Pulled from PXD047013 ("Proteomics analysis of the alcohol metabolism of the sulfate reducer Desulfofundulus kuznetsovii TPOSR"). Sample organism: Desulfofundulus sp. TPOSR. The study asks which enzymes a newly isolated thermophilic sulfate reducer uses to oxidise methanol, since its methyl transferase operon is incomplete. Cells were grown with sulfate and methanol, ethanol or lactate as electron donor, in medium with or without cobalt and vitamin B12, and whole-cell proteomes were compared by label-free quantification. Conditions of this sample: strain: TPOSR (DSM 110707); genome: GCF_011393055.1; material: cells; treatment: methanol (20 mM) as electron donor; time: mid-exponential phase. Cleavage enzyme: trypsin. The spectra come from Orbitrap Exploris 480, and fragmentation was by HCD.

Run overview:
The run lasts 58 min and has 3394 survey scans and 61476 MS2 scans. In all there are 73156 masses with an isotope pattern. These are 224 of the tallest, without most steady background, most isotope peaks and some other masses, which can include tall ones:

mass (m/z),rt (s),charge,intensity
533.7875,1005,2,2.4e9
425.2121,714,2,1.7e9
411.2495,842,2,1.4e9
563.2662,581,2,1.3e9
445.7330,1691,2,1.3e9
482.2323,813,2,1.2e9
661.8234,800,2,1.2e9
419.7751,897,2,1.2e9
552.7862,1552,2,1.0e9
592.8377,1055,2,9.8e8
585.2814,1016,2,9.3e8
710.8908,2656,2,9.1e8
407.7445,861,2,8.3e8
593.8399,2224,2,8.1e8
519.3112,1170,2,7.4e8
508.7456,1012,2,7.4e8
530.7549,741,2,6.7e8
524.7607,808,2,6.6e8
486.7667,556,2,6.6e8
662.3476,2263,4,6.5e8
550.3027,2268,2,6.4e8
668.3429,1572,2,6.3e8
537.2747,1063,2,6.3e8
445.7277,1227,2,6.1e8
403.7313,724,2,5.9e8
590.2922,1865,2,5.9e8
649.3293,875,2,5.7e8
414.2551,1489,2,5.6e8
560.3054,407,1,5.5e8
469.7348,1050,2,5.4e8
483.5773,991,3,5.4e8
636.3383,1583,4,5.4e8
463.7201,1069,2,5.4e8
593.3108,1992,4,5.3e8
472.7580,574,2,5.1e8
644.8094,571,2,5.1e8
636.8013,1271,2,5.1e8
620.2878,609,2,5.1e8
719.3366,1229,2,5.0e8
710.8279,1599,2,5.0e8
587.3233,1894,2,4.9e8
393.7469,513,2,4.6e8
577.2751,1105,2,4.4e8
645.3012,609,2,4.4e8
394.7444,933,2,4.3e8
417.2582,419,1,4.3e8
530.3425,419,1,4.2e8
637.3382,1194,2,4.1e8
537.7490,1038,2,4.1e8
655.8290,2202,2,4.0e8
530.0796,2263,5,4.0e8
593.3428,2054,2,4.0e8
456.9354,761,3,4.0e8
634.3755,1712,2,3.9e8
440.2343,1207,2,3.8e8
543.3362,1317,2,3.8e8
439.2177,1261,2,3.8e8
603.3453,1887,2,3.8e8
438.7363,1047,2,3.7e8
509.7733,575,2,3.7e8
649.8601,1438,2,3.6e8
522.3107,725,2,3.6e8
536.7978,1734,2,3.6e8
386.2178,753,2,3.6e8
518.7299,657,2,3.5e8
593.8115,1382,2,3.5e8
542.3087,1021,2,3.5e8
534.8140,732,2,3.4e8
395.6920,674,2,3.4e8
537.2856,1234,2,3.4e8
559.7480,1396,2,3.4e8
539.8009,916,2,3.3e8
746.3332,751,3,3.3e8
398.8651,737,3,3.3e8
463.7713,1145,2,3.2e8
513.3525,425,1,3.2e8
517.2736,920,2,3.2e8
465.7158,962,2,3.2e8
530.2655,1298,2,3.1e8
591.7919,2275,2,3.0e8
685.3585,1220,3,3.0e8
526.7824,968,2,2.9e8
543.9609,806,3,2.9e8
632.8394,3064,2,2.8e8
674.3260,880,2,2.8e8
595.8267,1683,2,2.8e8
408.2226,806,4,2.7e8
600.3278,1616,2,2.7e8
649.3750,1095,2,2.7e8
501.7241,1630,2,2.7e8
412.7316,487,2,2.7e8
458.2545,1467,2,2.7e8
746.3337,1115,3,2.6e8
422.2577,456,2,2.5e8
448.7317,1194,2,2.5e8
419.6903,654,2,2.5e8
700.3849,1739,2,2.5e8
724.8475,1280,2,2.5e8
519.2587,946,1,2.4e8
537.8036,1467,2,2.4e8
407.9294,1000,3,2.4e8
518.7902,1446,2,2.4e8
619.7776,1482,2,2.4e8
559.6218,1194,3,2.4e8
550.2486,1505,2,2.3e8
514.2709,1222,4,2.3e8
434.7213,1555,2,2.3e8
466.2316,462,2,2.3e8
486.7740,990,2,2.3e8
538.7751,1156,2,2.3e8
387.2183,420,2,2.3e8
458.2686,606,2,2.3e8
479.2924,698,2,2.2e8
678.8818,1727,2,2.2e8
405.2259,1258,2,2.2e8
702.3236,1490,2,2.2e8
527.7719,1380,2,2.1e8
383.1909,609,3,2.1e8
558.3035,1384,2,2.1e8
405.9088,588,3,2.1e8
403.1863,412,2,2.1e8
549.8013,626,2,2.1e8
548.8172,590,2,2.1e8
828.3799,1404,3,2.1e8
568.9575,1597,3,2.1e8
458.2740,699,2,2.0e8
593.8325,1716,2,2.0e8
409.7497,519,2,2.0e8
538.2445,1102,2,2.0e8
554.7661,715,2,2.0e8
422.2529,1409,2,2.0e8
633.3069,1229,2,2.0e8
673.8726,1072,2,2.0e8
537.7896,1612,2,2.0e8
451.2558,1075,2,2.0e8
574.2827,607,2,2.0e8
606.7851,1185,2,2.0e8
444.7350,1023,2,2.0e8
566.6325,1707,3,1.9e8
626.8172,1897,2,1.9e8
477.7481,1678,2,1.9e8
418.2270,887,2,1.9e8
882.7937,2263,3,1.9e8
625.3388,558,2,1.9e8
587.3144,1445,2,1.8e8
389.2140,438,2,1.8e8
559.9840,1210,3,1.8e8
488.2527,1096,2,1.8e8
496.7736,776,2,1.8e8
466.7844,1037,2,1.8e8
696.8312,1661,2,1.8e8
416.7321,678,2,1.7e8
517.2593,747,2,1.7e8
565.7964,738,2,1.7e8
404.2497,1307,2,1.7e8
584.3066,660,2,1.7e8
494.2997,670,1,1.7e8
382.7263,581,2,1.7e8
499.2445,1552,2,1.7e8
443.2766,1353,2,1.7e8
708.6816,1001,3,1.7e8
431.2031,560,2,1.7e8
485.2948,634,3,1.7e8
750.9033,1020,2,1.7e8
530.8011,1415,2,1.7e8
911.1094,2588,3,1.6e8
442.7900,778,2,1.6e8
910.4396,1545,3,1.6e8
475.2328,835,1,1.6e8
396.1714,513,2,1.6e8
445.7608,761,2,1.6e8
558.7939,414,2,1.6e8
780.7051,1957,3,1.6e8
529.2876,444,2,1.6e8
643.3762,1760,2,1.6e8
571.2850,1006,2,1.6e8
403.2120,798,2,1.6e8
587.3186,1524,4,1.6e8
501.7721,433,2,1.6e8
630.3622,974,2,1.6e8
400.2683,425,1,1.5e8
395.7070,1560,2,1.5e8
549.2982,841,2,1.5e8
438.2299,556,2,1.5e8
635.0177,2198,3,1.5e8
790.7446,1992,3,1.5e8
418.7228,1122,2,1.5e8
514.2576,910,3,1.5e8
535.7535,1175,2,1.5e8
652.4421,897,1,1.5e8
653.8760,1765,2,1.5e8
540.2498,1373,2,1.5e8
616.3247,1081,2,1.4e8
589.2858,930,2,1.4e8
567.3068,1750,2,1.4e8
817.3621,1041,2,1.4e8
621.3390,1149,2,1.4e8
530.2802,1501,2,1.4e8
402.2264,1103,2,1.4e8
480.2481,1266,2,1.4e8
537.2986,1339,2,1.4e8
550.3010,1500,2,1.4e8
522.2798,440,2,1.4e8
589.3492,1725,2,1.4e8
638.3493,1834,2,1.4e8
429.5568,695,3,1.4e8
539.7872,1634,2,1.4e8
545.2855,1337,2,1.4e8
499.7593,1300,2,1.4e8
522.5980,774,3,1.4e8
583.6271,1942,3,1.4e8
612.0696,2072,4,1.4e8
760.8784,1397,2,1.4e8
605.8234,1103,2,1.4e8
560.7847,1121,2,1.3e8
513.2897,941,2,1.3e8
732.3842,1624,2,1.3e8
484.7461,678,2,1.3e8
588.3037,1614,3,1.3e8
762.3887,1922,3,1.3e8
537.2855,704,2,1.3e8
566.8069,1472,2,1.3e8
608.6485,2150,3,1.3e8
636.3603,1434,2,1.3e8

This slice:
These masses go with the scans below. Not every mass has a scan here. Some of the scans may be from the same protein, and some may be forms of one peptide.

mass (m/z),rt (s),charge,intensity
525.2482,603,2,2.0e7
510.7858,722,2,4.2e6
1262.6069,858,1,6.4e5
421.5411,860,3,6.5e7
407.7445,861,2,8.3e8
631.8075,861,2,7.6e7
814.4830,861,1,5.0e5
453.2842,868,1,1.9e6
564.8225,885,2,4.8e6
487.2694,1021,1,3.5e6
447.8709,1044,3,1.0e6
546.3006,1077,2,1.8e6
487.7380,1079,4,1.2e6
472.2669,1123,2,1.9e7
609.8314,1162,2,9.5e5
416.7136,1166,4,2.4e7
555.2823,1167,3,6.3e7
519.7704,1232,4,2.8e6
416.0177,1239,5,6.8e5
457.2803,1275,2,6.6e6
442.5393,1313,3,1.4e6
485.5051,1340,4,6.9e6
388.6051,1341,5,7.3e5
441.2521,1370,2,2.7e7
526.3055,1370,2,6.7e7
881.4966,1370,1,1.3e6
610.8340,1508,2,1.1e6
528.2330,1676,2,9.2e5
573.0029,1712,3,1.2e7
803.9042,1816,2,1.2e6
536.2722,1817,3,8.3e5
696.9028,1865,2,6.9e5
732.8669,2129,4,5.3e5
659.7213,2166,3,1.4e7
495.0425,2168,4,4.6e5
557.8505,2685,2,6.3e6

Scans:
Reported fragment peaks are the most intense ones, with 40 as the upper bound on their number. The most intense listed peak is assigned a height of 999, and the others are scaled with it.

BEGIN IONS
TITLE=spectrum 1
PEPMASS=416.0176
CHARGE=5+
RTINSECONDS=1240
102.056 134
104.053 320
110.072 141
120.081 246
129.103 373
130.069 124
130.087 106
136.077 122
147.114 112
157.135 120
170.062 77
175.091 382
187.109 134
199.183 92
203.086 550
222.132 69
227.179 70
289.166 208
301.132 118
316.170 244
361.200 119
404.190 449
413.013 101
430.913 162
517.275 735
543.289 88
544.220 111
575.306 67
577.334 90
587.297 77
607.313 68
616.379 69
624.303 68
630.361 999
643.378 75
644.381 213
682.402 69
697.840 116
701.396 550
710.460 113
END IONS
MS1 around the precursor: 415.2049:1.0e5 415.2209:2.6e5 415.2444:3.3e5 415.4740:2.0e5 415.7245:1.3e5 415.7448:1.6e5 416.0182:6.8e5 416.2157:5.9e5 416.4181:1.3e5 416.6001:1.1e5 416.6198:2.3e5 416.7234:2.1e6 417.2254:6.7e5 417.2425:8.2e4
Matched peaks:
147.114 y_1
682.402 y_5
577.334 y_9^2+
430.913 y_10^3+
301.132 b_2
544.220 b_4
624.303 b_10^2+
697.840 b_11^2+
129.103 y_1-H2O
130.087 y_1-NH3
102.056 Imm-E
110.072 Imm-H
120.081 Imm-F
136.077 Imm-Y
Ranking:
1. HYQDELHRPAFPYKFK	highly likely, 90%

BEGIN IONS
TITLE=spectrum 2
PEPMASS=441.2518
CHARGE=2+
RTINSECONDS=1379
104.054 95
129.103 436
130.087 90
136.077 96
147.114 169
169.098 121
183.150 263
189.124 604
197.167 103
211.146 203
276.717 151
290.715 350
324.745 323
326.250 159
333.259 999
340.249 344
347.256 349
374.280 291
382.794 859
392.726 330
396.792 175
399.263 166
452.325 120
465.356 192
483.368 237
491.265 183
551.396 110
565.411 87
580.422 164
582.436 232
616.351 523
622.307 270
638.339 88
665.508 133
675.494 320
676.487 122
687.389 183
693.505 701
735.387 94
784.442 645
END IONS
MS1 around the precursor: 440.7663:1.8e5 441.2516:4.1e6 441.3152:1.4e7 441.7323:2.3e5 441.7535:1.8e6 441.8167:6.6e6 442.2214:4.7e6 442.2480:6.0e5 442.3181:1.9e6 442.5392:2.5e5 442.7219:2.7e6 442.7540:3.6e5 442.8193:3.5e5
Matched peaks:
147.114 y_1
616.351 y_5
687.389 y_6
784.442 y_7
392.726 y_7^2+
491.265 b_5
622.307 b_6
735.387 b_7
129.103 y_1-H2O
130.087 y_1-NH3
638.339 int(PAPQMI)
104.054 Imm-M
Ranking:
1. PPAPQMIK	almost certain, 99%

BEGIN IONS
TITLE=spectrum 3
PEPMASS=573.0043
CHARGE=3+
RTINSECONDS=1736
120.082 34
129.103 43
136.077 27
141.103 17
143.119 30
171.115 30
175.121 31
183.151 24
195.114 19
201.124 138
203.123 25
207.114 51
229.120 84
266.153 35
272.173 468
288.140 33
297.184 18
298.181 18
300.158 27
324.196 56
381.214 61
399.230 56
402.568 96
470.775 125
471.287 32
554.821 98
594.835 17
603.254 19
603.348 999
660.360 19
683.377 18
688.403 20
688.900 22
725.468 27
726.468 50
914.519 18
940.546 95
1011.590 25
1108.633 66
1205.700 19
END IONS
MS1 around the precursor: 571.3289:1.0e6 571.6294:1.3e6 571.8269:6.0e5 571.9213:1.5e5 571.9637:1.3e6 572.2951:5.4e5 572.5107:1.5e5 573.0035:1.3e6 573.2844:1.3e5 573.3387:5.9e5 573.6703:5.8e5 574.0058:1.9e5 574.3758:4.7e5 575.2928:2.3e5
Matched peaks:
175.121 y_1
272.173 y_2
940.546 y_8
470.775 y_8^2+
1011.590 y_9
1108.633 y_10
554.821 y_10^2+
1205.700 y_11
603.348 y_11^2+
688.403 y_13^2+
229.120 b_2
399.230 b_4
594.835 y_11-NH3^2+
324.196 b_3-H2O
381.214 b_4-H2O
201.124 a_2
143.119 int(IG-CO)
171.115 int(IG)
195.114 int(PP)
266.153 int(PPA)
688.900 y_13^2+ iso1
Ranking:
1. EVIGLPPAPQMIKAPR	almost certain, 99%

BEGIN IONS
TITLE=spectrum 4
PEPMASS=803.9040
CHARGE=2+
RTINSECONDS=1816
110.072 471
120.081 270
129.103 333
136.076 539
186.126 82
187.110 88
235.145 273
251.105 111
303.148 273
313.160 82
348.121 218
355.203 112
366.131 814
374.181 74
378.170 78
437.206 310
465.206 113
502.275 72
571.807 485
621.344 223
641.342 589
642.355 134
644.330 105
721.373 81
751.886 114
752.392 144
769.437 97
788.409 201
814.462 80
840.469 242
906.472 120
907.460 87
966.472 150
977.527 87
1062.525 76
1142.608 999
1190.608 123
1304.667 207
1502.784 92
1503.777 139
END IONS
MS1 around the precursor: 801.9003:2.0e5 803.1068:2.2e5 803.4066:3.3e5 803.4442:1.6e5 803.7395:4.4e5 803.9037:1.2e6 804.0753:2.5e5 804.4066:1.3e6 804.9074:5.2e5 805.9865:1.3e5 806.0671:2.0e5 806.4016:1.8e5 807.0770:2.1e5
Matched peaks:
303.148 y_2
374.181 y_3
641.342 y_6
788.409 y_7
1142.608 y_10
571.807 y_10^2+
621.344 y_11^2+
251.105 b_2
366.131 b_3
465.206 b_4
966.472 b_8
1304.667 b_12
721.373 b_13^2+
348.121 b_3-H2O
644.330 b_12-NH3^2+
437.206 a_4
355.203 int(PEK)
110.072 Imm-H
120.081 Imm-F
136.076 Imm-Y
Ranking:
1. YSDVPEKFPGIAHF	almost certain, 99%

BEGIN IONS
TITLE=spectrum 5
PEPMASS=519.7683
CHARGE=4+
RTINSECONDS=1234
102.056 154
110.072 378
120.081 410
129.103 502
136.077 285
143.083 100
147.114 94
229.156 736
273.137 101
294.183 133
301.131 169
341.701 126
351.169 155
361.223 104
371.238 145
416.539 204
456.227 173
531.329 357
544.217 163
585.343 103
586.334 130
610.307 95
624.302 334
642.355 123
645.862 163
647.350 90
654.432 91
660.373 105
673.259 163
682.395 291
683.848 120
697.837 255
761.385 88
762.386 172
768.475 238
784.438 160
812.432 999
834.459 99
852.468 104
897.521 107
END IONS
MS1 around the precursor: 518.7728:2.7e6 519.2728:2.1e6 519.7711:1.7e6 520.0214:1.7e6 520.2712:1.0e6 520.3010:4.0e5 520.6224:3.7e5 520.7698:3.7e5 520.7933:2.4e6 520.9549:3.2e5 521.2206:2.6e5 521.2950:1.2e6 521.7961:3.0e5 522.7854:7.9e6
Same neutral mass as scan 1, in a different charge state and at about the same time. Shared peaks include that scan's b_2, b_4, b_10^2+, b_11^2+, y_1 and y_5.
Matched peaks:
147.114 y_1
294.183 y_2
585.343 y_4
682.395 y_5
341.701 y_5^2+
645.862 y_10^2+
301.131 b_2
544.217 b_4
673.259 b_5
624.302 b_10^2+
416.539 b_10^3+
697.837 b_11^2+
129.103 y_1-H2O
812.432 y_6-NH3
273.137 a_2
102.056 Imm-E
110.072 Imm-H
120.081 Imm-F
136.077 Imm-Y
Ranking:
1. HYQDELHRPAFPYKFK	almost certain, 99%

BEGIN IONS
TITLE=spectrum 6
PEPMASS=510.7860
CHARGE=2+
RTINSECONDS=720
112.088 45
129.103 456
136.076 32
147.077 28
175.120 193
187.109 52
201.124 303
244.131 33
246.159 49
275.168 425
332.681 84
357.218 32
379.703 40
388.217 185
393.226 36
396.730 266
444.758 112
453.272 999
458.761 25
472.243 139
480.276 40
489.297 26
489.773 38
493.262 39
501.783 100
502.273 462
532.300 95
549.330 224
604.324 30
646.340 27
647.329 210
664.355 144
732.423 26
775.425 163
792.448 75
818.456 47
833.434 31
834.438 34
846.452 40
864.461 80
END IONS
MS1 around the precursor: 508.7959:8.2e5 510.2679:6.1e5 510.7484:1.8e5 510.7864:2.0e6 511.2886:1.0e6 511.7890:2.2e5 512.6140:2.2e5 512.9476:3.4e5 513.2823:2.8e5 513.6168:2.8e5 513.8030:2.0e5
Matched peaks:
175.120 y_1
246.159 y_2
549.330 y_4
275.168 y_4^2+
664.355 y_5
332.681 y_5^2+
792.448 y_6
396.730 y_6^2+
453.272 y_7^2+
357.218 b_3
472.243 b_4
846.452 b_7
532.300 y_4-NH3
646.340 y_5-H2O
647.329 y_5-NH3
388.217 y_6-NH3^2+
444.758 y_7-NH3^2+
201.124 a_2
818.456 a_7
501.783 prec-H2O^2+
502.273 prec-NH3^2+
244.131 int(KD)
112.088 Imm-R-NH3
Ranking:
1. DIKDFRAR	almost certain, 99%

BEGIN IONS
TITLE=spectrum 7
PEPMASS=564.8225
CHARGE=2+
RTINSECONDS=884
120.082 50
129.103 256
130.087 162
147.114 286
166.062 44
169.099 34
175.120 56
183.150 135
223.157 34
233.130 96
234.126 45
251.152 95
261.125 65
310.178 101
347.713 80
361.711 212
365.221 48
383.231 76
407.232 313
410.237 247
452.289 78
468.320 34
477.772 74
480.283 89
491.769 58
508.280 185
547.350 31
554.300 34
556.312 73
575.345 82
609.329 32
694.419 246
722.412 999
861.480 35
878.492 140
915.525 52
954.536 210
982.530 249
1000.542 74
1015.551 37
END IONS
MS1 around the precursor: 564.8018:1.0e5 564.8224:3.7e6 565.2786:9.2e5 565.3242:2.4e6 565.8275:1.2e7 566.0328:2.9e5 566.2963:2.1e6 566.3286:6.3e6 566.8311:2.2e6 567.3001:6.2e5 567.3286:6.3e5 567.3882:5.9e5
Matched peaks:
147.114 y_1
310.178 y_2
407.232 y_3
554.300 y_4
878.492 y_7
1015.551 y_8
508.280 y_8^2+
251.152 b_2
575.345 b_5
722.412 b_6
361.711 b_6^2+
410.237 b_7^2+
982.530 b_8
491.769 b_8^2+
129.103 y_1-H2O
130.087 y_1-NH3
223.157 a_2
547.350 a_5
694.419 a_6
954.536 a_8
556.312 prec-NH3^2+
169.099 int(PA)
233.130 int(PY-CO)
261.125 int(PY)
120.082 Imm-F
Ranking:
1. LHRPAFPYK	almost certain, 99%

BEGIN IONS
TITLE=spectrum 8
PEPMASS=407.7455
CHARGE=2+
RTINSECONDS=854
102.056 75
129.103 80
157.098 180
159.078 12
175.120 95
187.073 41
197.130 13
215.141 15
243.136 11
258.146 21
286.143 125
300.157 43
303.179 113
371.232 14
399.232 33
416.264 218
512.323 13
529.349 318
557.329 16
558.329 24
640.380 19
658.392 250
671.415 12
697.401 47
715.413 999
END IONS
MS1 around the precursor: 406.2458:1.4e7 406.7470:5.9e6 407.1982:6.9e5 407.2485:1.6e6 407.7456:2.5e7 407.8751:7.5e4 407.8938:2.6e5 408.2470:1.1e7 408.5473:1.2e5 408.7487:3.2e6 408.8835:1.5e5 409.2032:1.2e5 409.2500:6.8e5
Matched peaks:
175.120 y_1
303.179 y_2
416.264 y_3
529.349 y_4
658.392 y_5
715.413 y_6
157.098 b_2
286.143 b_3
512.323 y_4-NH3
640.380 y_5-H2O
697.401 y_6-H2O
129.103 a_2
258.146 a_3
399.232 prec-NH3^2+
159.078 int(GE-CO)
187.073 int(GE)
215.141 int(EL-CO)
243.136 int(EL)
300.157 int(GEL)
102.056 Imm-E
Ranking:
1. VGELIQR	almost certain, 99%

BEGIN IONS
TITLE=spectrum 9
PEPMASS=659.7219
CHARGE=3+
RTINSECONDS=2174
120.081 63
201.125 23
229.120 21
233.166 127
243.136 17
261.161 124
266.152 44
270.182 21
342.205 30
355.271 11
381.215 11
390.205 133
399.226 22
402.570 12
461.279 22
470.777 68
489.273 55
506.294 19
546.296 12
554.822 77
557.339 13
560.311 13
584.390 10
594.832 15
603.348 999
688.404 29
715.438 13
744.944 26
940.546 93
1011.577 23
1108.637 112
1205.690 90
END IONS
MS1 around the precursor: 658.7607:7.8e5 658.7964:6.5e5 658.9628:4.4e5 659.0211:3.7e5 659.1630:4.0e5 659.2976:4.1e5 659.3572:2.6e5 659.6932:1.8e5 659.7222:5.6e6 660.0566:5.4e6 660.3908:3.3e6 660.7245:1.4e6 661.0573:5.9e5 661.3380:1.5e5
Against scan 3, the neutral mass is about 260.15 Da heavier. The peaks in common include scan 3's y_8, y_8^2+, y_9, y_10, y_10^2+, y_11, y_11^2+ and y_13^2+. Moved by the same mass: scan 3's b_2 to 489.273 (b_4 here).
Matched peaks:
584.390 y_5
715.438 y_6
940.546 y_8
470.777 y_8^2+
1011.577 y_9
506.294 y_9^2+
1108.637 y_10
554.822 y_10^2+
1205.690 y_11
603.348 y_11^2+
688.404 y_13^2+
744.944 y_14^2+
261.161 b_2
390.205 b_3
489.273 b_4
594.832 y_11-NH3^2+
233.166 a_2
461.279 a_4
201.125 int(EV-CO)
229.120 int(EV)
243.136 int(LE)
266.152 int(PPA)
270.182 int(VIG)
342.205 int(LEV)
399.226 int(EVIG)
120.081 Imm-F
Ranking:
1. FLEVIGLPPAPQMIKAPR	almost certain, 99%

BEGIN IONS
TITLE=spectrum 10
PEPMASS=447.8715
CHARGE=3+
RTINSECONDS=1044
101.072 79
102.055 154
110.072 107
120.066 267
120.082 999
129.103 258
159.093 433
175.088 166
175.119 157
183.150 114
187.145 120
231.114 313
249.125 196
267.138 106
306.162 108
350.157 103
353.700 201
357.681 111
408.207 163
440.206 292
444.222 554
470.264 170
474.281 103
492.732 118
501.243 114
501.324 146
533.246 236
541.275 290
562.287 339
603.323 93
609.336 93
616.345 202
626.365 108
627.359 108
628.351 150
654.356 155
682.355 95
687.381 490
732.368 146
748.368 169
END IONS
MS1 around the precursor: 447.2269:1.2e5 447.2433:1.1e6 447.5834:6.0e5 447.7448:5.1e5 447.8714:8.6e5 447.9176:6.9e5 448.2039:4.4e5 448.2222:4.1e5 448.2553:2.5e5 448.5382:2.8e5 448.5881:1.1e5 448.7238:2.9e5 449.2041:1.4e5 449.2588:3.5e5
Matched peaks:
175.119 y_1
474.281 y_4
603.323 y_5
732.368 y_6
440.206 y_7^2+
533.246 y_8^2+
357.681 y_6-H2O^2+
408.207 y_7-CH4SO^2+
501.243 y_8-CH4SO^2+
102.055 a_1
249.125 a_2
120.082 Imm-F
159.093 Imm-W
Ranking:
1. EFWM(ox)EEGKNR	almost certain, 99%

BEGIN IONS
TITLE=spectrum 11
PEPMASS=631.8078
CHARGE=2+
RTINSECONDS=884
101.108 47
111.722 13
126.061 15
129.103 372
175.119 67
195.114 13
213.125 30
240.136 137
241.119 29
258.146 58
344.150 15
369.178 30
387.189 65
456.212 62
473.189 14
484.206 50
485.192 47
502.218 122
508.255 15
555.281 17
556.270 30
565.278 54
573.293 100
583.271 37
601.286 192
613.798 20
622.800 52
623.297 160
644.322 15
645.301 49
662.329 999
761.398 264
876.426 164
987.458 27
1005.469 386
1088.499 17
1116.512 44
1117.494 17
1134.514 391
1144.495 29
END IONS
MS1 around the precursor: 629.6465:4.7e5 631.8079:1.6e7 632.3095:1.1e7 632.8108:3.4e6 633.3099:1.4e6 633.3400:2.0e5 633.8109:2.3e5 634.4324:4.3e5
Matched peaks:
175.119 y_1
508.255 y_4
565.278 y_5
662.329 y_6
761.398 y_7
876.426 y_8
1005.469 y_9
1134.514 y_10
258.146 b_2
387.189 b_3
502.218 b_4
601.286 b_5
1088.499 b_10
644.322 y_6-H2O
645.301 y_6-NH3
987.458 y_9-H2O
1116.512 y_10-H2O
1117.494 y_10-NH3
240.136 b_2-H2O
241.119 b_2-NH3
369.178 b_3-H2O
484.206 b_4-H2O
485.192 b_4-NH3
583.271 b_5-H2O
101.108 a_1
573.293 a_5
622.800 prec-H2O^2+
623.297 prec-NH3^2+
473.189 int(EEDV)
Ranking:
1. KEEDVPGGFER	almost certain, 99%

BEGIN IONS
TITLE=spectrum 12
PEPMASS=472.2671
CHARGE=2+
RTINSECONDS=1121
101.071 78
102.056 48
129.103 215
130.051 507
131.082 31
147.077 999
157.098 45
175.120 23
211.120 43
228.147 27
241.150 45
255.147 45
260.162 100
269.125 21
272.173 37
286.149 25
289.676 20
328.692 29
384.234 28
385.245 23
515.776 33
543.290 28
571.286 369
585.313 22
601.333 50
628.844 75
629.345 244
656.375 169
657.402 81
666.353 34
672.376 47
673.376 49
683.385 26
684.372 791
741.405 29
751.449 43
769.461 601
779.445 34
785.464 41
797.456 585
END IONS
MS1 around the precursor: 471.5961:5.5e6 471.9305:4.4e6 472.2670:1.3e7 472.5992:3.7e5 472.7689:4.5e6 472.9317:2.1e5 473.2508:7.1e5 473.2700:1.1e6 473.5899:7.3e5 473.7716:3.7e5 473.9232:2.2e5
Matched peaks:
147.077 y_1
260.162 y_2
286.149 b_2
571.286 b_5
684.372 b_6
797.456 b_7
130.051 y_1-NH3
269.125 b_2-NH3
779.445 b_7-H2O
102.056 a_1
543.290 a_5
656.375 a_6
769.461 a_7
129.103 int(VG-CO)
157.098 int(VG)
101.071 Imm-Q
Ranking:
1. ERVGELIQ	highly likely, 90%

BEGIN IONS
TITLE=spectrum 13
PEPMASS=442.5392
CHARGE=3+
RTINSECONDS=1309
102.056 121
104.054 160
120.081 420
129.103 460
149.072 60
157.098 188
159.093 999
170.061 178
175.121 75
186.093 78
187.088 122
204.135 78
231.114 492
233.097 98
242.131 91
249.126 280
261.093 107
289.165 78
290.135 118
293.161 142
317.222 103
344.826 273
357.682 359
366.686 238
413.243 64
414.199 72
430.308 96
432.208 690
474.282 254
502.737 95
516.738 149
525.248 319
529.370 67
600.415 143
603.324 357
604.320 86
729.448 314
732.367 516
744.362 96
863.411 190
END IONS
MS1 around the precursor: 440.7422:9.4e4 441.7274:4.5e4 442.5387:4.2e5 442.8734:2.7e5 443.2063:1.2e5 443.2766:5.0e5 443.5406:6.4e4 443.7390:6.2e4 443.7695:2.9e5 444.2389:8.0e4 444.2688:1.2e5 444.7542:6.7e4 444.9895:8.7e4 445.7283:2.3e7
Compared with scan 10, the neutral mass is about 16.00 Da lighter. The peaks in common include that scan's y_1, y_4, y_5 and y_6. Shifted by that mass, divided by the ion's charge: scan 10's y_7^2+ to 432.208, y_8^2+ to 525.248.
Matched peaks:
175.121 y_1
289.165 y_2
474.282 y_4
603.324 y_5
732.367 y_6
366.686 y_6^2+
863.411 y_7
432.208 y_7^2+
525.248 y_8^2+
293.161 y_5-H2O^2+
357.682 y_6-H2O^2+
516.738 y_8-NH3^2+
102.056 a_1
249.126 a_2
233.097 int(ME-CO)
261.093 int(ME)
104.054 Imm-M
120.081 Imm-F
159.093 Imm-W
Ranking:
1. EFWMEEGKNR	almost certain, 99%

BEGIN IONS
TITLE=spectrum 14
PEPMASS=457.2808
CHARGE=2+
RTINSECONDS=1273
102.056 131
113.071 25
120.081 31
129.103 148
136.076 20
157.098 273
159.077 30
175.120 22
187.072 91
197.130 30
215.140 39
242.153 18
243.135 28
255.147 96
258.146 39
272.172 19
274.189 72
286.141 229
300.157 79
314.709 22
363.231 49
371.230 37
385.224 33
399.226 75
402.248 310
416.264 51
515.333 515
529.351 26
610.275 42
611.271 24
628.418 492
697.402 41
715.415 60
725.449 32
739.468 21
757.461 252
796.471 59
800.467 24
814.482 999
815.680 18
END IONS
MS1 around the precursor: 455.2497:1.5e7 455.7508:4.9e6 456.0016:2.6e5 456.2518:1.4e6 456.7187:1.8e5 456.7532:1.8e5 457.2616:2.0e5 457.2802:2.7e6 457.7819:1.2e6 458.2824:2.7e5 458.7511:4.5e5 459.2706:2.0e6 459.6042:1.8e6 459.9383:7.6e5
Relative to scan 8, the neutral mass is about 99.07 Da heavier. Shared peaks include scan 8's b_2 and b_3. Moved by the same mass: scan 8's y_1 to 274.189 (y_2 here), y_2 to 402.248 (y_3 here), y_3 to 515.333 (y_4 here), y_4 to 628.418 (y_5 here), y_5 to 757.461 (y_6 here).
Matched peaks:
274.189 y_2
402.248 y_3
515.333 y_4
628.418 y_5
314.709 y_5^2+
757.461 y_6
814.482 y_7
157.098 b_2
286.141 b_3
399.226 b_4
796.471 b_7
385.224 y_3-NH3
129.103 a_2
258.146 a_3
371.230 a_4
159.077 int(GE-CO)
187.072 int(GE)
215.140 int(EL-CO)
242.153 int(IQ)
243.135 int(EL)
300.157 int(GEL)
102.056 Imm-E
Ranking:
1. VGELIQRV	almost certain, 99%

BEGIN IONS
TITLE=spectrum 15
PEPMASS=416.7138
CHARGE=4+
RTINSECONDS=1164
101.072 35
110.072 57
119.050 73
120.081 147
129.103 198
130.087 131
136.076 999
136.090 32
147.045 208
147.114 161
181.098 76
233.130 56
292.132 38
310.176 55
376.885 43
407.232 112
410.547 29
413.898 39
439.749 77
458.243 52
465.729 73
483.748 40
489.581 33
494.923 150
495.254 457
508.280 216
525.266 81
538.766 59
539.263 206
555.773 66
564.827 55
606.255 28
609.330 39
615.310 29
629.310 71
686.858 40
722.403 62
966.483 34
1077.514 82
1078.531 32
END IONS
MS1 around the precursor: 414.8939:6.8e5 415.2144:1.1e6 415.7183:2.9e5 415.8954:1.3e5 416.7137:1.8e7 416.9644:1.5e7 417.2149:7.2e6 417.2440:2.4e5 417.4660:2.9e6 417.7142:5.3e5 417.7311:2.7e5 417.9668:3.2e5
Relative to scan 7, the neutral mass is about 535.20 Da heavier. Shared peaks include scan 7's y_1, y_2, y_3 and y_8^2+. Moved by the same mass, divided by the ion's charge: that scan's b_6^2+ to 629.310 (b_10^2+ here).
Matched peaks:
147.114 y_1
310.176 y_2
407.232 y_3
722.403 y_6
439.749 y_7^2+
508.280 y_8^2+
564.827 y_9^2+
376.885 y_9^3+
686.858 y_11^2+
458.243 y_11^3+
292.132 b_2
555.773 b_9^2+
629.310 b_10^2+
129.103 y_1-H2O
130.087 y_1-NH3
101.072 Imm-Q
110.072 Imm-H
120.081 Imm-F
136.076 Imm-Y
Ranking:
1. YQDELHRPAFPYK	almost certain, 99%

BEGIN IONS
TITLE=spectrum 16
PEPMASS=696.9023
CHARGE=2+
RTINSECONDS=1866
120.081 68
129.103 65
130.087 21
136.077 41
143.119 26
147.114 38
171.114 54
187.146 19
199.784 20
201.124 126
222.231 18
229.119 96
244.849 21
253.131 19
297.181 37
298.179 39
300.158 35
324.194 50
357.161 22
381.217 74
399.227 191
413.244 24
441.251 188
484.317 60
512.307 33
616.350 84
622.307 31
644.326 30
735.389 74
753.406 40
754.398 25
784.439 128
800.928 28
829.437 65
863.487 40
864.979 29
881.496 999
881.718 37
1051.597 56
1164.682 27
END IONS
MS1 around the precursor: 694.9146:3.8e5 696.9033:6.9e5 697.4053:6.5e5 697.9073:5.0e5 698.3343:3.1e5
Relative to scan 3, this peptide measures about 324.20 Da lighter. Shared peaks include scan 3's b_2 and b_4. Moved by the same mass, divided by the ion's charge: scan 3's y_8 to 616.350 (y_5 here), y_10 to 784.439 (y_7 here), y_11 to 881.496 (y_8 here), y_11^2+ to 441.251 (y_8^2+ here).
Matched peaks:
147.114 y_1
616.350 y_5
784.439 y_7
881.496 y_8
441.251 y_8^2+
1051.597 y_10
1164.682 y_11
229.119 b_2
399.227 b_4
512.307 b_5
129.103 y_1-H2O
130.087 y_1-NH3
324.194 b_3-H2O
381.217 b_4-H2O
201.124 a_2
484.317 a_5
143.119 int(IG-CO)
171.114 int(IG)
357.161 int(PQM)
622.307 int(PPAPQM)
Ranking:
1. EVIGLPPAPQMIK	almost certain, 99%

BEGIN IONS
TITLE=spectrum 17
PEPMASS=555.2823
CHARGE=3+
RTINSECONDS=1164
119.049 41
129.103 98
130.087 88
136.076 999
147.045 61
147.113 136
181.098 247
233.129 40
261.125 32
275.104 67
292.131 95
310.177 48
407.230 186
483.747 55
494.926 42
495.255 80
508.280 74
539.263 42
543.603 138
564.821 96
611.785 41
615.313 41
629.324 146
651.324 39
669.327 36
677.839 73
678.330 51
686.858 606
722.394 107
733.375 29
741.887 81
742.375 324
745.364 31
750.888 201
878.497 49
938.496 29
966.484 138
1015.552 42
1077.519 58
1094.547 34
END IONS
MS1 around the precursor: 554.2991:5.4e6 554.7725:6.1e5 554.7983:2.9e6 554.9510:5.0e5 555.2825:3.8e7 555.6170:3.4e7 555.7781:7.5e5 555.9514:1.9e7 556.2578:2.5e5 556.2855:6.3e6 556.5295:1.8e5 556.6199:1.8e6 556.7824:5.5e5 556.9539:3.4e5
The same neutral mass as scan 15, at another charge and at about the same time. Shared peaks include that scan's b_2, y_1, y_2, y_3, y_6, y_8^2+, y_9^2+ and y_11^2+.
Matched peaks:
147.113 y_1
310.177 y_2
407.230 y_3
722.394 y_6
878.497 y_7
1015.552 y_8
508.280 y_8^2+
564.821 y_9^2+
686.858 y_11^2+
750.888 y_12^2+
292.131 b_2
677.839 b_11^2+
129.103 y_1-H2O
130.087 y_1-NH3
741.887 y_12-H2O^2+
742.375 y_12-NH3^2+
275.104 b_2-NH3
669.327 b_11-NH3^2+
233.129 int(PY-CO)
261.125 int(PY)
136.076 Imm-Y
Ranking:
1. YQDELHRPAFPYK	almost certain, 99%

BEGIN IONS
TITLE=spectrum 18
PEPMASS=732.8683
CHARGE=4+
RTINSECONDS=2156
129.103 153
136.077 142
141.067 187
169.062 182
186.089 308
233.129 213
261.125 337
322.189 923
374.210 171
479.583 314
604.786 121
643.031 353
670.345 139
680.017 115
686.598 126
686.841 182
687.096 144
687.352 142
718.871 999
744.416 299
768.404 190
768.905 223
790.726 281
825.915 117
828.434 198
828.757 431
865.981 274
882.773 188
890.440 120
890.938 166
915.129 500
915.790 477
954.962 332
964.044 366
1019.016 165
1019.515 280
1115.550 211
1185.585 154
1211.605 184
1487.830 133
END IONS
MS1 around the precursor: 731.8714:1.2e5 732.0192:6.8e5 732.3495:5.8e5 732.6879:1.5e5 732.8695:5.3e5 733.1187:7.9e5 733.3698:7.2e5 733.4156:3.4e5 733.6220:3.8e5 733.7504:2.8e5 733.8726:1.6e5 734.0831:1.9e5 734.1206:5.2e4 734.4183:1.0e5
Matched peaks:
322.189 y_2
670.345 y_11^2+
718.871 y_12^2+
479.583 y_12^3+
768.404 y_13^2+
825.915 y_14^2+
890.440 y_15^2+
954.962 y_16^2+
1019.016 y_17^2+
1185.585 y_19^2+
790.726 y_19^3+
882.773 y_21^3+
915.129 y_22^3+
686.598 y_22^4+
186.089 b_2
169.062 b_2-NH3
233.129 int(PY-CO)
261.125 int(PY)
374.210 int(PYI)
136.077 Imm-Y
768.905 y_13^2+ iso1
890.938 y_15^2+ iso1
1019.515 y_17^2+ iso1
Ranking:
1. ANPYIFWKEEDVPGGFERDIKDFR	highly likely, 90%

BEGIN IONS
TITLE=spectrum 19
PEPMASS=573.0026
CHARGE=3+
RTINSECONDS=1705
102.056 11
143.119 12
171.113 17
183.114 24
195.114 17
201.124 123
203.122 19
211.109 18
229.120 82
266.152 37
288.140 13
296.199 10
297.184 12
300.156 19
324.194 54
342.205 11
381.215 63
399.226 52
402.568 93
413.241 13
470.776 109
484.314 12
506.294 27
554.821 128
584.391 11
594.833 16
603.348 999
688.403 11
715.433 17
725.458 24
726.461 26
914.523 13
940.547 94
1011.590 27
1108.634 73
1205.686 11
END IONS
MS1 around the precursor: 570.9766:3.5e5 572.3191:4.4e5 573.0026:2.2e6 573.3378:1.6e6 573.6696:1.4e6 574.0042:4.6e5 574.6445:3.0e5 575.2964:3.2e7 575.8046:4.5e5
Same precursor as scan 3. Recurring here: that scan's y_8, y_8^2+, y_9, y_10, y_10^2+, y_11, y_11^2+ and y_13^2+.
Matched peaks:
584.391 y_5
715.433 y_6
940.547 y_8
470.776 y_8^2+
1011.590 y_9
506.294 y_9^2+
1108.634 y_10
554.821 y_10^2+
1205.686 y_11
603.348 y_11^2+
688.403 y_13^2+
229.120 b_2
342.205 b_3
399.226 b_4
594.833 y_11-NH3^2+
211.109 b_2-H2O
324.194 b_3-H2O
381.215 b_4-H2O
102.056 a_1
201.124 a_2
143.119 int(IG-CO)
171.113 int(IG)
195.114 int(PP)
266.152 int(PPA)
Ranking:
1. EVIGLPPAPQMIKAPR	almost certain, 99%

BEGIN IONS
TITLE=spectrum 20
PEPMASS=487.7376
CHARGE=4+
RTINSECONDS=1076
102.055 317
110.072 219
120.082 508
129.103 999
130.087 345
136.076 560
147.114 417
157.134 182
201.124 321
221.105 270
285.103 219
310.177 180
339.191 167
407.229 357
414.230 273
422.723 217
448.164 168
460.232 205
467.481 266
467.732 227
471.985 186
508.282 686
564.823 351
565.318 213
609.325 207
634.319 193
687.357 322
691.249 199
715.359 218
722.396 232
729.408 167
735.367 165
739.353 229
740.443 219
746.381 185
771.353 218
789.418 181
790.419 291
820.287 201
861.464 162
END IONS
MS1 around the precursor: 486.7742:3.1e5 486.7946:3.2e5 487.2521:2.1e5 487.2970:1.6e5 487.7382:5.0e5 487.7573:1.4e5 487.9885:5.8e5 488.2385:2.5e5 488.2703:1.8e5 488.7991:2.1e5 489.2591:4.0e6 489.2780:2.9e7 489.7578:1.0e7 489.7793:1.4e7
Relative to scan 15, the neutral mass is about 284.10 Da heavier. The peaks in common include scan 15's y_1, y_2, y_3, y_6, y_8^2+ and y_9^2+. Shifted by that mass, divided by the ion's charge: that scan's b_10^2+ to 771.353 (b_12^2+ here).
Matched peaks:
147.114 y_1
310.177 y_2
407.229 y_3
722.396 y_6
508.282 y_8^2+
339.191 y_8^3+
564.823 y_9^2+
285.103 b_2
448.164 b_3
691.249 b_5
820.287 b_6
771.353 b_12^2+
129.103 y_1-H2O
130.087 y_1-NH3
861.464 y_7-NH3
221.105 b_2-CH4SO
102.055 Imm-E
110.072 Imm-H
120.082 Imm-F
136.076 Imm-Y
Ranking:
1. M(ox)HYQDELHRPAFPYK	almost certain, 99%

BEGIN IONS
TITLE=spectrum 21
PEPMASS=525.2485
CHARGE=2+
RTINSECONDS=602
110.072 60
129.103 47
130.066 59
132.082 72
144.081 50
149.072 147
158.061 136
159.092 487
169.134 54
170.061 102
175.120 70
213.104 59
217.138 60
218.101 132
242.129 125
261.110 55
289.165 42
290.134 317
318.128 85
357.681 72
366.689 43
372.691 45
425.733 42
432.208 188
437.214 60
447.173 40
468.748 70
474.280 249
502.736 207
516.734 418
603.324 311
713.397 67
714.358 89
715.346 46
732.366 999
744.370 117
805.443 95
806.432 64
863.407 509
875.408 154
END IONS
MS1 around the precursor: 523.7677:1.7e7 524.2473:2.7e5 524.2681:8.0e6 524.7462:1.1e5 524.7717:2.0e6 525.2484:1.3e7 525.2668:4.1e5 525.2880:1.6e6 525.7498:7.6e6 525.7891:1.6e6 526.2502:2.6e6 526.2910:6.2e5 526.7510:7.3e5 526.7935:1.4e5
Compared with scan 13, the neutral mass is about 276.11 Da lighter. Shared peaks include that scan's y_1, y_2, y_4, y_5, y_6, y_6^2+, y_7 and y_7^2+.
Matched peaks:
175.120 y_1
289.165 y_2
474.280 y_4
603.324 y_5
732.366 y_6
366.689 y_6^2+
863.407 y_7
432.208 y_7^2+
318.128 b_2
447.173 b_3
714.358 y_6-H2O
715.346 y_6-NH3
357.681 y_6-H2O^2+
290.134 a_2
516.734 prec-NH3^2+
159.092 Imm-W
Ranking:
1. WMEEGKNR	almost certain, 99%

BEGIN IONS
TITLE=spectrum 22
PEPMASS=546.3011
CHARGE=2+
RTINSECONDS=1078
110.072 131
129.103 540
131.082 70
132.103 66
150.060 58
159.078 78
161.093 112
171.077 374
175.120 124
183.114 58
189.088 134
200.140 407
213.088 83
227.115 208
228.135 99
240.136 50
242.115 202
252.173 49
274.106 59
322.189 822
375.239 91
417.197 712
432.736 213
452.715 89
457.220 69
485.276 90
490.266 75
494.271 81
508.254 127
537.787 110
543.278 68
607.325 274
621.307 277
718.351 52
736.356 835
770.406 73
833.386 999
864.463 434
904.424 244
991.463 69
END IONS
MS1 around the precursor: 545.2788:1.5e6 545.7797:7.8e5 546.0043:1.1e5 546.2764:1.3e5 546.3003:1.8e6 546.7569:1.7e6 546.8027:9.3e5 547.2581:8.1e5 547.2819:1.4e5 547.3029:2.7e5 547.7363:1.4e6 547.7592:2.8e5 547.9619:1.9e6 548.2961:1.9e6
Matched peaks:
175.120 y_1
322.189 y_2
508.254 y_4
607.325 y_5
864.463 y_7
432.736 y_7^2+
228.135 b_2
485.276 b_4
770.406 b_7
718.351 y_6-H2O
200.140 a_2
537.787 prec-NH3^2+
Ranking:
1. NLKEVADFR	almost certain, 99%

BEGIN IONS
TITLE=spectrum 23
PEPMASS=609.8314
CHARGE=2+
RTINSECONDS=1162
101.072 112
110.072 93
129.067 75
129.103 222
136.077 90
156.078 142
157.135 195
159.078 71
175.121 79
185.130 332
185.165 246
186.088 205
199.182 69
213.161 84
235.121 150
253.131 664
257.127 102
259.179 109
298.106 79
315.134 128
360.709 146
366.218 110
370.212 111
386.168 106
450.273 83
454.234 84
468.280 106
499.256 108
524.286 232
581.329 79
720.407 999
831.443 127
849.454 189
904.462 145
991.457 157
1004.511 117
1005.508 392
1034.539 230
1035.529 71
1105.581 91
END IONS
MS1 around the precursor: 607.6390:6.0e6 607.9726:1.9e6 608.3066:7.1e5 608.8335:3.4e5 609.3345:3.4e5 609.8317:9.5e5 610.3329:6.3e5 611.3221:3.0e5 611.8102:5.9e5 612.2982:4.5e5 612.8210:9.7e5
Matched peaks:
156.078 y_1
253.131 y_2
366.218 y_3
524.286 y_5
720.407 y_7
360.709 y_7^2+
849.454 y_8
1034.539 y_10
1105.581 y_11
185.130 b_2
370.212 b_4
499.256 b_5
235.121 y_2-H2O
831.443 y_8-H2O
157.135 a_2
129.067 int(AG)
159.078 int(GT)
186.088 int(GQ)
257.127 int(AGQ)
315.134 int(GQE)
386.168 int(AGQE)
454.234 int(QEPV)
101.072 Imm-Q
110.072 Imm-H
Ranking:
1. LAGQEPVGTLPH	almost certain, 99%

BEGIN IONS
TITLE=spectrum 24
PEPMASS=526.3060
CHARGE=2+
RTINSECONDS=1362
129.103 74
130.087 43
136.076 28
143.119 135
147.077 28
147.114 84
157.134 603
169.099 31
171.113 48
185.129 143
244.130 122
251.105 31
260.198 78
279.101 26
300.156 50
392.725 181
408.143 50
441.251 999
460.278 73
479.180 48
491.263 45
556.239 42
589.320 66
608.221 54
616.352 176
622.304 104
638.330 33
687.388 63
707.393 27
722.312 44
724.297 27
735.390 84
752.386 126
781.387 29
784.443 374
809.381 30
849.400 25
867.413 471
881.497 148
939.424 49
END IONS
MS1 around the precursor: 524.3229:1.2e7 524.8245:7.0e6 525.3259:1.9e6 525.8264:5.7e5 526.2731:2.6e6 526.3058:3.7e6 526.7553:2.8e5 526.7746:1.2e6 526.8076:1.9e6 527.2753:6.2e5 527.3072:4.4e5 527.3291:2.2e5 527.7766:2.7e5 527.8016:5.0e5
Relative to scan 2, the neutral mass is about 170.11 Da heavier. The two peak together, so the shorter may have broken off the longer in the ion source. The peaks in common include scan 2's y_1, y_5, y_6, y_7 and y_7^2+.
Matched peaks:
147.114 y_1
260.198 y_2
616.352 y_5
687.388 y_6
784.443 y_7
392.725 y_7^2+
881.497 y_8
441.251 y_8^2+
171.113 b_2
129.103 y_1-H2O
130.087 y_1-NH3
143.119 a_2
169.099 int(PA)
491.263 int(PPAPQ)
622.304 int(PPAPQM)
Ranking:
1. GLPPAPQMIK	almost certain, 99%

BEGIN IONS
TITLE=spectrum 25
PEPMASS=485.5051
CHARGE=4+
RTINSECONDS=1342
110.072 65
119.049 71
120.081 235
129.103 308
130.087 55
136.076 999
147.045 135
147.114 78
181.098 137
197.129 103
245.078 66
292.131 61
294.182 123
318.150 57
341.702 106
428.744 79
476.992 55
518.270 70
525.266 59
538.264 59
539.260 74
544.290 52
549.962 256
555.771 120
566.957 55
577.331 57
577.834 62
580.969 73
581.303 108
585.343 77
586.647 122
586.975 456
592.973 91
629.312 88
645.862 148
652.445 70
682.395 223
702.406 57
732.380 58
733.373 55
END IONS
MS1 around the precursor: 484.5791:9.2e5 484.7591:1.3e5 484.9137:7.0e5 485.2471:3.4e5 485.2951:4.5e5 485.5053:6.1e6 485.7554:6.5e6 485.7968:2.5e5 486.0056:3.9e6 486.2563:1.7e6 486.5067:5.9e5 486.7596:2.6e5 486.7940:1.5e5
Against scan 5, this peptide measures about 137.05 Da lighter. Recurring here: that scan's y_1, y_2, y_4, y_5, y_5^2+ and y_10^2+. Shifted by that mass, divided by the ion's charge: scan 5's b_10^2+ to 555.771 (b_9^2+ here), b_11^2+ to 629.312 (b_10^2+ here).
Matched peaks:
147.114 y_1
294.182 y_2
585.343 y_4
682.395 y_5
341.702 y_5^2+
577.331 y_9^2+
645.862 y_10^2+
702.406 y_11^2+
549.962 y_13^3+
292.131 b_2
555.771 b_9^2+
629.312 b_10^2+
129.103 y_1-H2O
130.087 y_1-NH3
245.078 int(DE)
110.072 Imm-H
120.081 Imm-F
136.076 Imm-Y
577.834 y_9^2+ iso1
Ranking:
1. YQDELHRPAFPYKFK	almost certain, 99%

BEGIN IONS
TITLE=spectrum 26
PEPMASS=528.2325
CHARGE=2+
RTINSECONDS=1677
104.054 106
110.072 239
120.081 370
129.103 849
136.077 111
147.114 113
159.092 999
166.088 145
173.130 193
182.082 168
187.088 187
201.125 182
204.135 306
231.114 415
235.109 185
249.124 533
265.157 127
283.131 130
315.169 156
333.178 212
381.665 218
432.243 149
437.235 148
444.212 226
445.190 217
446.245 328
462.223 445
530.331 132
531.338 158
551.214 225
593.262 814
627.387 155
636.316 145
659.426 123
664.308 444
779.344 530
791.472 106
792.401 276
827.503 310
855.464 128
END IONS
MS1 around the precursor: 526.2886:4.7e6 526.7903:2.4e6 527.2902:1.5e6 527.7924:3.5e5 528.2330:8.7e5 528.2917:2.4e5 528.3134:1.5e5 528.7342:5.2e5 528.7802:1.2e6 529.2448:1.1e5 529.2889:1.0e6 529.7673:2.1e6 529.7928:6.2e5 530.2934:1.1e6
Relative to scan 13, the neutral mass is about 270.15 Da lighter. Shifted by that mass: scan 13's y_4 to 204.135 (y_2 here), y_5 to 333.178 (y_3 here), y_6 to 462.223 (y_4 here), y_7 to 593.262 (y_5 here).
Matched peaks:
147.114 y_1
204.135 y_2
333.178 y_3
462.223 y_4
593.262 y_5
779.344 y_6
129.103 y_1-H2O
315.169 y_3-H2O
444.212 y_4-H2O
381.665 y_6-NH3^2+
445.190 b_3-H2O
249.124 a_2
104.054 Imm-M
120.081 Imm-F
159.092 Imm-W
Ranking:
1. EFWMEEGK	almost certain, 99%

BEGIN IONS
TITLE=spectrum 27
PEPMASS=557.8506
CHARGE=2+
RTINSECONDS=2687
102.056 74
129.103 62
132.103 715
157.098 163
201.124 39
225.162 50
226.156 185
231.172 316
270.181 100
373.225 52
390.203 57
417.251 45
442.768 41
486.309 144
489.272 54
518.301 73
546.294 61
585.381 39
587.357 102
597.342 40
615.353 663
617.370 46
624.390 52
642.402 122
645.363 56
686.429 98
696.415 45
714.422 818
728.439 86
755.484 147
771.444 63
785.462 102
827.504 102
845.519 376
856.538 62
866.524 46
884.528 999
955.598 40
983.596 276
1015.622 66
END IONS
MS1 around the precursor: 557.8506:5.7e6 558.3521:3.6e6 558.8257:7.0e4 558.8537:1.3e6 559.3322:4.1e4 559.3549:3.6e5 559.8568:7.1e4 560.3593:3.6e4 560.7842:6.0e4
Matched peaks:
132.103 y_1
231.172 y_2
845.519 y_7
1015.622 y_9
157.098 b_2
270.181 b_3
642.402 b_6
755.484 b_7
884.528 b_8
442.768 b_8^2+
983.596 b_9
827.504 y_7-H2O
624.390 b_6-H2O
866.524 b_8-H2O
129.103 a_2
856.538 a_8
955.598 a_9
226.156 int(PK)
373.225 int(PKF)
390.203 int(FLE)
486.309 int(LPKF)
489.272 int(FLEV)
518.301 int(KFLE)
615.353 int(PKFLE)
714.422 int(PKFLEV)
102.056 Imm-E
Ranking:
1. VGLPKFLEVI	almost certain, 99%

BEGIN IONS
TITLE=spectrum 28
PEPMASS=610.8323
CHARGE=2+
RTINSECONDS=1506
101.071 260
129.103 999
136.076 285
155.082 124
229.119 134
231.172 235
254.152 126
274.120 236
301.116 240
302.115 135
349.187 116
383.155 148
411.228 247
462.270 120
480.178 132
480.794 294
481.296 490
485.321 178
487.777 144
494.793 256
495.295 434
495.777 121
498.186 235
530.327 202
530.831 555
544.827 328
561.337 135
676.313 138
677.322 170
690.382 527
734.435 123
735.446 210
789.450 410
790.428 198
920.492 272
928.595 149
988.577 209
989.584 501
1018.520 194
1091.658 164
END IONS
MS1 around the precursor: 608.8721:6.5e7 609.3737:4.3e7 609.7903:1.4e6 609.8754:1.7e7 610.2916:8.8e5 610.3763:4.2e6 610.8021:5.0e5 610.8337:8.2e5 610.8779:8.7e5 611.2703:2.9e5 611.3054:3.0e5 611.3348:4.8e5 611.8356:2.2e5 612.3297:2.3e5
Matched peaks:
735.446 y_7
229.119 b_2
1018.520 b_9
487.777 y_9-H2O^2+
101.071 Imm-Q
136.076 Imm-Y
Ranking:
1. IDQEAVKAYIA	about even, 60%

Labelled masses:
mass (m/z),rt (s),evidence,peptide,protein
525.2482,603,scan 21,WMEEGKNR,Dissimilatory sulfite reductase alpha subunit (A0A1M6D9M2)
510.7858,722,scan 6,DIKDFRAR,Dissimilatory sulfite reductase alpha subunit (A0A1M6D9M2)
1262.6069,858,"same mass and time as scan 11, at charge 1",KEEDVPGGFER,Dissimilatory sulfite reductase alpha subunit (A0A1M6D9M2)
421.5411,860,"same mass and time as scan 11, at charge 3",KEEDVPGGFER,Dissimilatory sulfite reductase alpha subunit (A0A1M6D9M2)
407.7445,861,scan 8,VGELIQR,Dissimilatory sulfite reductase alpha subunit (A0A1M6D9M2)
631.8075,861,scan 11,KEEDVPGGFER,Dissimilatory sulfite reductase alpha subunit (A0A1M6D9M2)
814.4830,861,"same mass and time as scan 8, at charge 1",VGELIQR,Dissimilatory sulfite reductase alpha subunit (A0A1M6D9M2)
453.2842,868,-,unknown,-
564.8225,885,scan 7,LHRPAFPYK,Dissimilatory sulfite reductase alpha subunit (A0A1M6D9M2)
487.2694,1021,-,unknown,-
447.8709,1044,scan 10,EFWM(ox)EEGKNR,Dissimilatory sulfite reductase alpha subunit (A0A1M6D9M2)
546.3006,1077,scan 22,NLKEVADFR,Nicotinate phosphoribosyltransferase (A0A1M6KG07)
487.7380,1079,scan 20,M(ox)HYQDELHRPAFPYK,Dissimilatory sulfite reductase alpha subunit (A0A1M6D9M2)
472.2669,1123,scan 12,ERVGELIQ,Dissimilatory sulfite reductase alpha subunit (A0A1M6D9M2)
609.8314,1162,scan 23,LAGQEPVGTLPH,Nicotinate phosphoribosyltransferase (A0A1M6KG07)
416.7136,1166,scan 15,YQDELHRPAFPYK,Dissimilatory sulfite reductase alpha subunit (A0A1M6D9M2)
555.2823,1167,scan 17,YQDELHRPAFPYK,Dissimilatory sulfite reductase alpha subunit (A0A1M6D9M2)
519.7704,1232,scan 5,HYQDELHRPAFPYKFK,Dissimilatory sulfite reductase alpha subunit (A0A1M6D9M2)
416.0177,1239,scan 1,HYQDELHRPAFPYKFK,Dissimilatory sulfite reductase alpha subunit (A0A1M6D9M2)
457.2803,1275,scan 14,VGELIQRV,Dissimilatory sulfite reductase alpha subunit (A0A1M6D9M2)
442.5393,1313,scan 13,EFWMEEGKNR,Dissimilatory sulfite reductase alpha subunit (A0A1M6D9M2)
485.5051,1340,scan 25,YQDELHRPAFPYKFK,Dissimilatory sulfite reductase alpha subunit (A0A1M6D9M2)
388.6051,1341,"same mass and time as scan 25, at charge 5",YQDELHRPAFPYKFK,Dissimilatory sulfite reductase alpha subunit (A0A1M6D9M2)
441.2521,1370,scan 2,PPAPQMIK,Dissimilatory sulfite reductase alpha subunit (A0A1M6D9M2)
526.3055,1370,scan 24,GLPPAPQMIK,Dissimilatory sulfite reductase alpha subunit (A0A1M6D9M2)
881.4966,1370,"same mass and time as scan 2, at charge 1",PPAPQMIK,Dissimilatory sulfite reductase alpha subunit (A0A1M6D9M2)
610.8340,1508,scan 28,IDQEAVKAYIA (uncertain),"Dissimilatory sulfite reductase alpha subunit (A0A1M6D9M2), if the peptide is right"
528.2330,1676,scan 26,EFWMEEGK,Dissimilatory sulfite reductase alpha subunit (A0A1M6D9M2)
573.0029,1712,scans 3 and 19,EVIGLPPAPQMIKAPR,Dissimilatory sulfite reductase alpha subunit (A0A1M6D9M2)
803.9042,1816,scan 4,YSDVPEKFPGIAHF,Dissimilatory sulfite reductase alpha subunit (A0A1M6D9M2)
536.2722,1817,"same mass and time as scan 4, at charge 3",YSDVPEKFPGIAHF,Dissimilatory sulfite reductase alpha subunit (A0A1M6D9M2)
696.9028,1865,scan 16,EVIGLPPAPQMIK,Dissimilatory sulfite reductase alpha subunit (A0A1M6D9M2)
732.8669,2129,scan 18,ANPYIFWKEEDVPGGFERDIKDFR,Dissimilatory sulfite reductase alpha subunit (A0A1M6D9M2)
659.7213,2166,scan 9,FLEVIGLPPAPQMIKAPR,Dissimilatory sulfite reductase alpha subunit (A0A1M6D9M2)
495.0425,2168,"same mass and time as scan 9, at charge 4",FLEVIGLPPAPQMIKAPR,Dissimilatory sulfite reductase alpha subunit (A0A1M6D9M2)
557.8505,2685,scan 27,VGLPKFLEVI,Dissimilatory sulfite reductase alpha subunit (A0A1M6D9M2)

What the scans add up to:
- Scans 1, 2, 3, 4, 5, 6, 7, 8, 9, 10, 11, 12, 13, 14, 15, 16, 17, 18, 19, 20, 21, 24, 25, 26 and 27: 21 peptides of Dissimilatory sulfite reductase alpha subunit (SAMN02745219_00872, A0A1M6D9M2, Desulfofundulus thermosubterraneus). These scans cover residues 118-131, 233-249 and 401-468 of its 471 residues. Scan 28 may belong here too.
- Scans 22 and 23: 2 peptides of Nicotinate phosphoribosyltransferase (SAMN02745219_02873, A0A1M6KG07, Desulfofundulus thermosubterraneus). These scans cover residues 9-17 and 182-193 of its 347 residues.